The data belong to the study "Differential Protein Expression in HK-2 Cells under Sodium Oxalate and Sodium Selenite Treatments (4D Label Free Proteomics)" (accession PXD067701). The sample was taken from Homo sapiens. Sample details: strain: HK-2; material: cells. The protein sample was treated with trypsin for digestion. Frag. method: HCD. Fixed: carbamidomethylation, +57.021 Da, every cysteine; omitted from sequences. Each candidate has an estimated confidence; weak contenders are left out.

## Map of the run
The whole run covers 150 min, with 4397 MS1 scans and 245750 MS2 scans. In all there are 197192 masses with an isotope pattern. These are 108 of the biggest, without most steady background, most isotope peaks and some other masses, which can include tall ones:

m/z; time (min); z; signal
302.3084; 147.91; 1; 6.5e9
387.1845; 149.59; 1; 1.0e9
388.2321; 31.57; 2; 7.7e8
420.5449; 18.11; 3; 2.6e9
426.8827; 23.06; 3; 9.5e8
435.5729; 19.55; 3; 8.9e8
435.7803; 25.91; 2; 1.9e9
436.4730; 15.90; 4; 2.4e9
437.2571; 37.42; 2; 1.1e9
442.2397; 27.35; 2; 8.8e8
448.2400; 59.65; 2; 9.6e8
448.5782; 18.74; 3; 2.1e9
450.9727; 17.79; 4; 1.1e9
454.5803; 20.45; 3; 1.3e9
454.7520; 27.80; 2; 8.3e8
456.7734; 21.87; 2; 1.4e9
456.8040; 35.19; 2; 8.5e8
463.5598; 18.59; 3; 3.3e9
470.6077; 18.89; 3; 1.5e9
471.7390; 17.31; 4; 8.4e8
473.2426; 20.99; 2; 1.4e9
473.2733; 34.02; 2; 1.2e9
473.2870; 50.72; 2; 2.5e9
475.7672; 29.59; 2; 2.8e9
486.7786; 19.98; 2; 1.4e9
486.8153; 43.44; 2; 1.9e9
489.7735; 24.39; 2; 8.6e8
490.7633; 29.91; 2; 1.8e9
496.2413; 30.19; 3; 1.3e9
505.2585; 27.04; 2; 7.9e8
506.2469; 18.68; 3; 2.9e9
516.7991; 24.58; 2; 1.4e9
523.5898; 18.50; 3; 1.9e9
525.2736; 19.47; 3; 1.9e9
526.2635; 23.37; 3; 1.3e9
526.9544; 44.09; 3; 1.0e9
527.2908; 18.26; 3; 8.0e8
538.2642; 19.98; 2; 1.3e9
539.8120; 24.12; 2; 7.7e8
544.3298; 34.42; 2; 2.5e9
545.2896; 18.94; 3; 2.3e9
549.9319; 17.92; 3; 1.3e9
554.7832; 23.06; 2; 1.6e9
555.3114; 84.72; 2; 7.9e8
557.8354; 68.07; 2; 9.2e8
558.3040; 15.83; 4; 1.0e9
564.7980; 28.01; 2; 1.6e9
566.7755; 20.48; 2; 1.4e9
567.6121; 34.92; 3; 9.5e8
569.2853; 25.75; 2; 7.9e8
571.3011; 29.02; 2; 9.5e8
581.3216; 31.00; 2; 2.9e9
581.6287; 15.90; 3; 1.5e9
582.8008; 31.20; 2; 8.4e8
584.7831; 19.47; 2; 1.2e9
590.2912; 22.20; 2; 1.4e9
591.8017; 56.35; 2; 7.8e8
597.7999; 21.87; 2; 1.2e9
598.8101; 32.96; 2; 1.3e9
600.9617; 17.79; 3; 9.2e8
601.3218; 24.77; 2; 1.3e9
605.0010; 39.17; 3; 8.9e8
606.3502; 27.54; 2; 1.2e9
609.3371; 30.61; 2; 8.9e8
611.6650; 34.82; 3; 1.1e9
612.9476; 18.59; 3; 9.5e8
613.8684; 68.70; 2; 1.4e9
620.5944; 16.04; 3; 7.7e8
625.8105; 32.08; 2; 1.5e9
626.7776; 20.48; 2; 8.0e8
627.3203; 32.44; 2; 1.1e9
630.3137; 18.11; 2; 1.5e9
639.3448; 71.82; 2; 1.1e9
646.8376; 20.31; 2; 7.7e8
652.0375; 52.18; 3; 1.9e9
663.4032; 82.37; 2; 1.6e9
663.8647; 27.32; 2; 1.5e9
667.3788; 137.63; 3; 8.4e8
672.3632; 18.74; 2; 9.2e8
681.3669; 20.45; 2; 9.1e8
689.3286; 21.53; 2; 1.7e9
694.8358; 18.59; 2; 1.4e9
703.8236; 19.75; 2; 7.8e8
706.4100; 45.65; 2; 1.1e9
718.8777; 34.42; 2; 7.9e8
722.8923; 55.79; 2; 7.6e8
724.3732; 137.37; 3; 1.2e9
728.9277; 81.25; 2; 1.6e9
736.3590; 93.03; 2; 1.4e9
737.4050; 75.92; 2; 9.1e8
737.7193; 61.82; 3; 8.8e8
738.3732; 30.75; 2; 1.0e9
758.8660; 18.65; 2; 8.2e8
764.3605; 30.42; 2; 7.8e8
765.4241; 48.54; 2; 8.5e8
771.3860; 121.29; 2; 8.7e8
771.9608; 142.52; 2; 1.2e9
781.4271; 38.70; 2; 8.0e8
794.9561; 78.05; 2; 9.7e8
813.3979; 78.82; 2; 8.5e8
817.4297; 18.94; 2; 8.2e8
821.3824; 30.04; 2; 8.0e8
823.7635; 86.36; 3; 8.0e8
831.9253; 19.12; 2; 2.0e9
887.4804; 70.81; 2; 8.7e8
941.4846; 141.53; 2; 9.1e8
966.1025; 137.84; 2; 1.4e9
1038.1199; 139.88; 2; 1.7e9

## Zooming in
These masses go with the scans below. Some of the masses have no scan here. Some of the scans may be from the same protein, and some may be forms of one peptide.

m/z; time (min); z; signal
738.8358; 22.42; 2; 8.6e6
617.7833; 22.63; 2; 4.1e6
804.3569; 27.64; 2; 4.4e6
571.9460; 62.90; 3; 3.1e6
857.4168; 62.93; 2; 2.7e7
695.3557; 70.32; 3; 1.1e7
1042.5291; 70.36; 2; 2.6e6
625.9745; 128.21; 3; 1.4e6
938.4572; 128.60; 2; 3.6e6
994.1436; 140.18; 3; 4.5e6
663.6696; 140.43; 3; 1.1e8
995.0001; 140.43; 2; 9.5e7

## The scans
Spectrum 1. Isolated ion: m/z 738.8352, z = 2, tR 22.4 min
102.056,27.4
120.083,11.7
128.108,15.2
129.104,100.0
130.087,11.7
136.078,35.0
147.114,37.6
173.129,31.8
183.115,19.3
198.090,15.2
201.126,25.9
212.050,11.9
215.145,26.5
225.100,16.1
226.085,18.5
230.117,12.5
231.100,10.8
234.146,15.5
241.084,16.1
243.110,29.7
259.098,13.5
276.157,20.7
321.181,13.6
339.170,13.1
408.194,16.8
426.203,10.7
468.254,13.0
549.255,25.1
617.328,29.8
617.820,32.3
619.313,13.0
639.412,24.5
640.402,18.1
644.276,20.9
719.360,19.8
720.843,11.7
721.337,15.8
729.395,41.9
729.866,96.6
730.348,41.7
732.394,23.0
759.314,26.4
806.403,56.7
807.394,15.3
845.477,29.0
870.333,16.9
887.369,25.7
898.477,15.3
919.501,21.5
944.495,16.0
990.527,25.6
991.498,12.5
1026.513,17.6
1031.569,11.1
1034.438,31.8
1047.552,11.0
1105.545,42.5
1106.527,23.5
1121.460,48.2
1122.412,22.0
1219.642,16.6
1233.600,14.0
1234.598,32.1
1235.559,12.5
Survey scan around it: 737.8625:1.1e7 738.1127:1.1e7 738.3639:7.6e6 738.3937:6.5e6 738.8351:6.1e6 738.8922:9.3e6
Top candidate: QNLSFQDCYSSK - confident, 99%
Source protein: Enoyl-CoA hydratase, mitochondrial (ECHS1, P30084)
Identified fragments: {"y1": 147.114, "y2": 234.146, "y3": 321.181, "y5": 644.276, "y6": 759.314, "y7": 887.369, "y8": 1034.438, "y9": 1121.460, "b2": 243.110, "y1-H2O": 129.104, "y1-NH3": 130.087, "y7-NH3": 870.333, "b2-H2O": 225.100, "b2-NH3": 226.085, "b3-NH3": 339.170, "b4-NH3": 426.203, "immonium F": 120.083, "immonium Y": 136.078}

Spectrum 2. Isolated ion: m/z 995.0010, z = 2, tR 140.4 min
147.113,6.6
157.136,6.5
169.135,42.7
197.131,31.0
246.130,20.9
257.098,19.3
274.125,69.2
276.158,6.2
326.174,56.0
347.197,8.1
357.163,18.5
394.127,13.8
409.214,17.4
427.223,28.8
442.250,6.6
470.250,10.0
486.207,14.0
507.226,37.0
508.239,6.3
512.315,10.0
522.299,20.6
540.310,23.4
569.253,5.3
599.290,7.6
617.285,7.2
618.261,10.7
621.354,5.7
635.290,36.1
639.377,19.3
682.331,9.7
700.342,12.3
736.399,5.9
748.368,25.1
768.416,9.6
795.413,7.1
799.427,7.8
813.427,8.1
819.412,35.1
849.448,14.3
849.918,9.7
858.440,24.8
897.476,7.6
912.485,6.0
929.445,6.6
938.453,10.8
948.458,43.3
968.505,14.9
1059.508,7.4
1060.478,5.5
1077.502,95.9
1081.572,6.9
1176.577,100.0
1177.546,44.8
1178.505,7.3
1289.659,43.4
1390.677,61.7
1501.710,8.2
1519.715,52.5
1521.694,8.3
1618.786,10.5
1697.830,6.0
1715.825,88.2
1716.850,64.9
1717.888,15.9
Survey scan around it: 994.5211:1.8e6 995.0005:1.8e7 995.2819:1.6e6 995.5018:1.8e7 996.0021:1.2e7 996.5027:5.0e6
Top candidate: ICPVETLVEEAIQCAEK - confident, 99%
Source protein: Enoyl-CoA hydratase, mitochondrial (ECHS1, P30084)
Identified fragments: {"y1": 147.113, "y2": 276.158, "y3": 347.197, "y4": 507.226, "y5": 635.290, "y6": 748.368, "y7": 819.412, "y8": 948.458, "y9": 1077.502, "y10": 1176.577, "y11": 1289.659, "y15 2+": 858.440, "y16 2+": 938.453, "b2": 274.125, "b4": 470.250, "b5": 599.290, "b6": 700.342, "b7": 813.427, "b8": 912.485, "y5-H2O": 617.285, "y5-NH3": 618.261, "y9-H2O": 1059.508, "y9-NH3": 1060.478, "y13-H2O": 1501.710, "y15-H2O": 1697.830, "y15-H2O 2+": 849.448, "y15-NH3 2+": 849.918, "y16-H2O 2+": 929.445, "b6-H2O": 682.331, "b7-H2O": 795.413, "a2": 246.130, "a4": 442.250, "int. PV-CO": 169.135, "int. PV": 197.131, "int. PVE": 326.174, "int. CPV": 357.163, "int. PVET": 427.223, "int. CPVE": 486.207, "int. PVETL": 540.310, "int. PVETLV": 639.377}

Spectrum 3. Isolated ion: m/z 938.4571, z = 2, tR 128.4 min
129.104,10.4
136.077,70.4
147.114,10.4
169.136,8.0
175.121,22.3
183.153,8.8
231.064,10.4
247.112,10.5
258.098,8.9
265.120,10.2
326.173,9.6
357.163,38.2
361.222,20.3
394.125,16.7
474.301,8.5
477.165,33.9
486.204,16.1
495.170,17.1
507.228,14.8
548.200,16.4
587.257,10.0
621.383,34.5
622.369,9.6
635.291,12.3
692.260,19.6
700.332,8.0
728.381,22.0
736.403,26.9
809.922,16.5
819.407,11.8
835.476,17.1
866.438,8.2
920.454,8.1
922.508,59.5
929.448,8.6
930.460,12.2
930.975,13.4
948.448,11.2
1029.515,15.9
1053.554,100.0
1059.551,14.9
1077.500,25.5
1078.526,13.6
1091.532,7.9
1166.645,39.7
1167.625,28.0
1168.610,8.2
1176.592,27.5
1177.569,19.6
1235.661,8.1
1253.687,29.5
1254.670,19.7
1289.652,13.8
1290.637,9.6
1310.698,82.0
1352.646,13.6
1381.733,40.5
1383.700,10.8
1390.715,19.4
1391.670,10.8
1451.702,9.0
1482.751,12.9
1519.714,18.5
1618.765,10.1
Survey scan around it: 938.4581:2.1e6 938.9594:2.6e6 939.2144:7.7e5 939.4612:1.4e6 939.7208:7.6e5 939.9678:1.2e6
Relative to scan 2, this peptide measures about 113.09 Da lighter. Shared peaks include that scan's y1, y4, y5, y7, y8, y9 and y11. Shifted by that mass: that scan's b4 to 357.163 (b3 here), b5 to 486.204 (b4 here), b6 to 587.257 (b5 here), b7 to 700.332 (b6 here).
Top candidate: CPVETLVEEAIQCAEK - confident, 99%
Source protein: Enoyl-CoA hydratase, mitochondrial (ECHS1, P30084)
Identified fragments: {"y1": 147.114, "y4": 507.228, "y5": 635.291, "y7": 819.407, "y8": 948.448, "y9": 1077.500, "y11": 1289.652, "y12": 1390.715, "y13": 1519.714, "y14 2+": 809.922, "b2": 258.098, "b3": 357.163, "b4": 486.204, "b5": 587.257, "b6": 700.332, "y1-H2O": 129.104, "y8-H2O": 930.460, "b12-NH3": 1352.646, "precursor-H2O 2+": 929.448}

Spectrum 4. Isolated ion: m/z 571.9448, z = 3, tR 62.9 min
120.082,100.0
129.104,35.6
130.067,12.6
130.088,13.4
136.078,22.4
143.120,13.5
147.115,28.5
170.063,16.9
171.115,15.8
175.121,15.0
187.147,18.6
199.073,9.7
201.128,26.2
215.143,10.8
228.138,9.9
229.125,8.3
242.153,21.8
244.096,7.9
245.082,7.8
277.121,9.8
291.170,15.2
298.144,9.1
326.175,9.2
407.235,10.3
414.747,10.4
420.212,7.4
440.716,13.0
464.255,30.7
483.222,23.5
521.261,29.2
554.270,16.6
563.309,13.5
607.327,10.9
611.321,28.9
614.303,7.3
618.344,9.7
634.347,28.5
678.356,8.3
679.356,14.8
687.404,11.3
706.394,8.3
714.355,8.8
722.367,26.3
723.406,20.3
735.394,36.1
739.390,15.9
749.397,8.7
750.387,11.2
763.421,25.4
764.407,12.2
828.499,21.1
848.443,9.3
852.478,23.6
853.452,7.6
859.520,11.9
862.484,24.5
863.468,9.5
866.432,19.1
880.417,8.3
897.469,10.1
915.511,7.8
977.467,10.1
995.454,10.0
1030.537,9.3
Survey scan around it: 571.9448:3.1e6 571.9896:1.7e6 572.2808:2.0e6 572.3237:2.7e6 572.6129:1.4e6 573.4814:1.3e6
Top candidate: ESVNAAFEMTLTEGSK - confident, 99%
Source protein: Enoyl-CoA hydratase, mitochondrial (ECHS1, P30084)
Identified fragments: {"y1": 147.115, "y3": 291.170, "y4": 420.212, "y5": 521.261, "y6": 634.347, "y7": 735.394, "y8": 866.432, "y1-H2O": 129.104, "y1-NH3": 130.088, "y9-H2O": 977.467, "b2-H2O": 199.073, "b3-H2O": 298.144, "b5-H2O": 483.222, "b6-H2O": 554.270, "immonium F": 120.082}
Likely interfering peptide: LLHDQVGVIQFGPYK, charge 3, m/z 571.99; its peaks: y3 407.235, y4 464.255, b5 607.327, y5 611.321, b6 706.394, b7 763.421, b8 862.484

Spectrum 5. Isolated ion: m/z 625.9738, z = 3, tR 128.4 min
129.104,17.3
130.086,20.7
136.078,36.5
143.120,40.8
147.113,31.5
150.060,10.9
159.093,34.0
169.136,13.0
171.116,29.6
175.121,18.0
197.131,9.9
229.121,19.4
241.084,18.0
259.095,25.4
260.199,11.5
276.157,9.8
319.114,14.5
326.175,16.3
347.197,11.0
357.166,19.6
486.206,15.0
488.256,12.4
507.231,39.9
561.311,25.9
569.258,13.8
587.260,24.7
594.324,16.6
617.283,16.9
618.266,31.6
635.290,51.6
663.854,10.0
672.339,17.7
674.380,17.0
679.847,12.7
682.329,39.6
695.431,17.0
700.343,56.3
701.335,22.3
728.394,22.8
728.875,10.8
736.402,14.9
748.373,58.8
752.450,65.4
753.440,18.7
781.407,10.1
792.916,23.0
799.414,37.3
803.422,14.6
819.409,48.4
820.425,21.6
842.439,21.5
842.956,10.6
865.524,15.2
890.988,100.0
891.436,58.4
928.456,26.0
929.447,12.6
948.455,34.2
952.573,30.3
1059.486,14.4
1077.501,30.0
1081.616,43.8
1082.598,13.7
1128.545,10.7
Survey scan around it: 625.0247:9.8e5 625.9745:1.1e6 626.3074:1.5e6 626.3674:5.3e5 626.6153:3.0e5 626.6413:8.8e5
The same neutral mass as scan 3, at another charge and at about the same time. The peaks in common include scan 3's b5, b6, y1, y4, y5, y7, y8 and y9.
Top candidate: CPVETLVEEAIQCAEK - confident, 99%
Source protein: Enoyl-CoA hydratase, mitochondrial (ECHS1, P30084)
Identified fragments: {"y1": 147.113, "y2": 276.157, "y3": 347.197, "y4": 507.231, "y5": 635.290, "y6": 748.373, "y7": 819.409, "y8": 948.455, "y9": 1077.501, "b3": 357.166, "b4": 486.206, "b5": 587.260, "b6": 700.343, "b7": 799.414, "b8": 928.456, "b10": 1128.545, "y1-H2O": 129.104, "y1-NH3": 130.086, "y5-H2O": 617.283, "y5-NH3": 618.266, "y9-H2O": 1059.486, "b6-H2O": 682.329, "b7-H2O": 781.407, "int. PVE": 326.175}

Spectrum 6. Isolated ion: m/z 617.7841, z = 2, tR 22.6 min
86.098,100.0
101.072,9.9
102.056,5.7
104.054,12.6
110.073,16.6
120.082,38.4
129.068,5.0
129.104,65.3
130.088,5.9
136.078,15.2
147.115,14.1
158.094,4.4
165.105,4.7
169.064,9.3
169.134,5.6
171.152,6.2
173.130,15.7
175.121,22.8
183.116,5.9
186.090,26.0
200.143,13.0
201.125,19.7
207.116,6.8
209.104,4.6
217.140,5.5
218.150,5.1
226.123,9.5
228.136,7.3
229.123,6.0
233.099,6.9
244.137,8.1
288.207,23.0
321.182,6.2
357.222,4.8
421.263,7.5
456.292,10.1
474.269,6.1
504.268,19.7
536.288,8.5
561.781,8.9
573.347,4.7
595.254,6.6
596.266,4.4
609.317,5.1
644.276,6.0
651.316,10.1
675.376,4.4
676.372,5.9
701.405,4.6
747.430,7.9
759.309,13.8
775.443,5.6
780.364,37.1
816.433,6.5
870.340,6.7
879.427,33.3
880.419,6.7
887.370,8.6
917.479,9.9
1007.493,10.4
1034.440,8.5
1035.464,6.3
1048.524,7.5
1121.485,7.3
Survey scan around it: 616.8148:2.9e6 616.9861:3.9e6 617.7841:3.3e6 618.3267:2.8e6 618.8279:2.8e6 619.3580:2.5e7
Relative to scan 1, the neutral mass is about 242.10 Da lighter. Recurring here: that scan's y1, y3, y5, y6, y7 and y8.
Top candidate: LSFQDCYSSK - fairly confident, 95%
Source protein: Enoyl-CoA hydratase, mitochondrial (ECHS1, P30084)
Identified fragments: {"y1": 147.115, "y3": 321.182, "y5": 644.276, "y6": 759.309, "y7": 887.370, "y8": 1034.440, "b2": 201.125, "y1-H2O": 129.104, "y1-NH3": 130.088, "y7-NH3": 870.340, "b2-H2O": 183.116, "a2": 173.130, "immonium L/I": 86.098, "immonium Q": 101.072, "immonium F": 120.082, "immonium Y": 136.078}

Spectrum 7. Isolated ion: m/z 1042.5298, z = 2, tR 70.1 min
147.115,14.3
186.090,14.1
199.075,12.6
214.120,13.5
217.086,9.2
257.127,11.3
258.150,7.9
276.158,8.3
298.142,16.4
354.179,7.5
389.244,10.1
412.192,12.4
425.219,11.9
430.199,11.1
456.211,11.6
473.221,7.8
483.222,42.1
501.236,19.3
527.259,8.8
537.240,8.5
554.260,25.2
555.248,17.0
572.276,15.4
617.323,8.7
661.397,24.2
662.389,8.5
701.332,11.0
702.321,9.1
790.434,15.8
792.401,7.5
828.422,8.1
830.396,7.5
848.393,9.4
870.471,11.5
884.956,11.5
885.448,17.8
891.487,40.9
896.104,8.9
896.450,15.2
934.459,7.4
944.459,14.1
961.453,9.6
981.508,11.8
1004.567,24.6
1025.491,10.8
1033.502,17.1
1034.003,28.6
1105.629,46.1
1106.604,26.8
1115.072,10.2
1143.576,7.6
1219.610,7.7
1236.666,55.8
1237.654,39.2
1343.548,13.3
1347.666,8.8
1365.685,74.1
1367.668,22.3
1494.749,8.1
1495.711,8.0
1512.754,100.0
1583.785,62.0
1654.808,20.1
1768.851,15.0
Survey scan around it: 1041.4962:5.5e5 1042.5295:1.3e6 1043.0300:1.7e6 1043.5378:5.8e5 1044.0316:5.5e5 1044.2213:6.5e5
Against scan 4, this peptide measures about 370.23 Da heavier. Recurring here: that scan's y1. Shifted by that mass: scan 4's y3 to 661.397 (y6 here), y4 to 790.434 (y7 here), y5 to 891.487 (y8 here), y6 to 1004.567 (y9 here), y7 to 1105.629 (y10 here).
Top candidate: ESVNAAFEMTLTEGSKLEK - confident, 99%
Source protein: Enoyl-CoA hydratase, mitochondrial (ECHS1, P30084)
Identified fragments: {"y1": 147.115, "y2": 276.158, "y3": 389.244, "y6": 661.397, "y7": 790.434, "y8": 891.487, "y9": 1004.567, "y10": 1105.629, "y11": 1236.666, "y12": 1365.685, "y13": 1512.754, "y14": 1583.785, "y14 2+": 792.401, "y15": 1654.808, "y16": 1768.851, "y16 2+": 884.956, "y17 2+": 934.459, "b2": 217.086, "b4": 430.199, "b5": 501.236, "b6": 572.276, "b8": 848.393, "y2-H2O": 258.150, "y11-NH3": 1219.610, "y12-H2O": 1347.666, "y13-H2O": 1494.749, "y13-NH3": 1495.711, "b2-H2O": 199.075, "b3-H2O": 298.142, "b4-H2O": 412.192, "b5-H2O": 483.222, "b6-H2O": 554.260, "b6-NH3": 555.248, "b7-H2O": 701.332, "b7-NH3": 702.321, "b17-NH3 2+": 896.450, "precursor-H2O 2+": 1033.502, "precursor-NH3 2+": 1034.003, "int. NA": 186.090, "int. VN": 214.120, "int. NAA": 257.127}

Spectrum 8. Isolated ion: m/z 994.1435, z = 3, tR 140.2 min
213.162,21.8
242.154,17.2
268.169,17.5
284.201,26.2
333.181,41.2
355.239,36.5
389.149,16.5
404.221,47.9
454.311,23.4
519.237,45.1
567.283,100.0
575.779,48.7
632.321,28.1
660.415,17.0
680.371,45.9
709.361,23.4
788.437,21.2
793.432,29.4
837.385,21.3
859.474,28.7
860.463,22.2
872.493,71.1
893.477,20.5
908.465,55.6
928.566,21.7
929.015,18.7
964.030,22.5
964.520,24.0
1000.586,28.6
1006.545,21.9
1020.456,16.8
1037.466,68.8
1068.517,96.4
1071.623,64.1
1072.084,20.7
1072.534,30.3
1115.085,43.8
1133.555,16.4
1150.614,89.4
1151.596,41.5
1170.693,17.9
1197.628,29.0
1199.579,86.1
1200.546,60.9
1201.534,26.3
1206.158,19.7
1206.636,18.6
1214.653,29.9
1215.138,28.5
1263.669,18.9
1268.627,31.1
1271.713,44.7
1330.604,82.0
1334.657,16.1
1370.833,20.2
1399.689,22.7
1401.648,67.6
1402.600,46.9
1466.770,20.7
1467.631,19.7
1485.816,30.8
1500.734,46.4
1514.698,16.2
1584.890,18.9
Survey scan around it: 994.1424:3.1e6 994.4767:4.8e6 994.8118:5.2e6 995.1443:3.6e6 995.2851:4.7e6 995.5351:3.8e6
Top candidate: VIAAVNGYAFGGGCELAMMCDIIYAGEK - confident, 99%
Source protein: Enoyl-CoA hydratase, mitochondrial (ECHS1, P30084)
Identified fragments: {"y3": 333.181, "y4": 404.221, "y5": 567.283, "y6": 680.371, "y8": 908.465, "y9": 1068.517, "y10": 1199.579, "y11": 1330.604, "y12": 1401.648, "y13": 1514.698, "b2": 213.162, "b3": 284.201, "b4": 355.239, "b5": 454.311, "b8": 788.437, "b9": 859.474, "b10": 1006.545, "int. AAV": 242.154}

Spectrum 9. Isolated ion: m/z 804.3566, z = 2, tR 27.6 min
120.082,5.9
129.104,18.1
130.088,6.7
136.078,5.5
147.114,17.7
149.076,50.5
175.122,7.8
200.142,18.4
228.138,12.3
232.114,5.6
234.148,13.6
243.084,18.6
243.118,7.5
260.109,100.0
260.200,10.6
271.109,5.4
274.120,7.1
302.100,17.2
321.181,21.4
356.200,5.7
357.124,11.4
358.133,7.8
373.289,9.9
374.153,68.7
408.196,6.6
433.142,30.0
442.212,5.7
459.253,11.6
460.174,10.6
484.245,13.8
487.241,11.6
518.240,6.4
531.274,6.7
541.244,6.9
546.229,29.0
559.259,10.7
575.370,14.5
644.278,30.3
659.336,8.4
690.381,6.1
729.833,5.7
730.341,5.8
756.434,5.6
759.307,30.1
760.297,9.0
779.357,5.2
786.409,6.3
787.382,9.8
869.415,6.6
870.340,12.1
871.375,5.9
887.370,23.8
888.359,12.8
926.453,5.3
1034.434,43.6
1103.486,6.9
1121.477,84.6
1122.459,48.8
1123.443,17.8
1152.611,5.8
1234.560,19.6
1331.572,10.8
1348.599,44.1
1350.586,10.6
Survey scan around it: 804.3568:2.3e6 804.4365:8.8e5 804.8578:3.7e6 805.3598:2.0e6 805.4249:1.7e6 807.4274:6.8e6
Relative to scan 1, the neutral mass is about 131.04 Da heavier. The peaks in common include that scan's y1, y2, y3, y5, y6, y7, y8 and y9. Moved by the same mass: scan 1's b2 to 374.153 (b3 here).
Top candidate: MQNLSFQDCYSSK - confident, 99%
Source protein: Enoyl-CoA hydratase, mitochondrial (ECHS1, P30084)
Identified fragments: {"y1": 147.114, "y2": 234.148, "y3": 321.181, "y4": 484.245, "y5": 644.278, "y6": 759.307, "y7": 887.370, "y8": 1034.434, "y9": 1121.477, "y10": 1234.560, "y11": 1348.599, "b2": 260.109, "b3": 374.153, "b4": 487.241, "y1-H2O": 129.104, "y1-NH3": 130.088, "y7-NH3": 870.340, "y11-NH3": 1331.572, "y12-H2O 2+": 729.833, "b2-NH3": 243.084, "b3-NH3": 357.124, "a2": 232.114, "int. NL-CO": 200.142, "int. NL": 228.138, "int. QNL": 356.200, "immonium F": 120.082, "immonium Y": 136.078, "y12-H2O 2+ 13C": 730.341}

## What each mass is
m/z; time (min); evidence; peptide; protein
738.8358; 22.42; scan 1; QNLSFQDCYSSK; ECHS1
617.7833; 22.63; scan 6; LSFQDCYSSK; ECHS1
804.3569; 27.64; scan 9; MQNLSFQDCYSSK; ECHS1
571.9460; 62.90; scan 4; ESVNAAFEMTLTEGSK; ECHS1
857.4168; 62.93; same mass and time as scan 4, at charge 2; ESVNAAFEMTLTEGSK; ECHS1
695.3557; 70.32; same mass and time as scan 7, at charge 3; ESVNAAFEMTLTEGSKLEK; ECHS1
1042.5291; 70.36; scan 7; ESVNAAFEMTLTEGSKLEK; ECHS1
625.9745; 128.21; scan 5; CPVETLVEEAIQCAEK; ECHS1
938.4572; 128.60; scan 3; CPVETLVEEAIQCAEK; ECHS1
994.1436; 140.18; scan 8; VIAAVNGYAFGGGCELAMMCDIIYAGEK; ECHS1
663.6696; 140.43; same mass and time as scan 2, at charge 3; ICPVETLVEEAIQCAEK; ECHS1
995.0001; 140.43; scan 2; ICPVETLVEEAIQCAEK; ECHS1

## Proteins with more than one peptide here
- Scans 1, 2, 3, 4, 5, 6, 7, 8 and 9: 8 peptides of Enoyl-CoA hydratase, mitochondrial (ECHS1, P30084). These scans cover residues 103-115, 130-157, 212-228 and 242-260 of its 290 residues.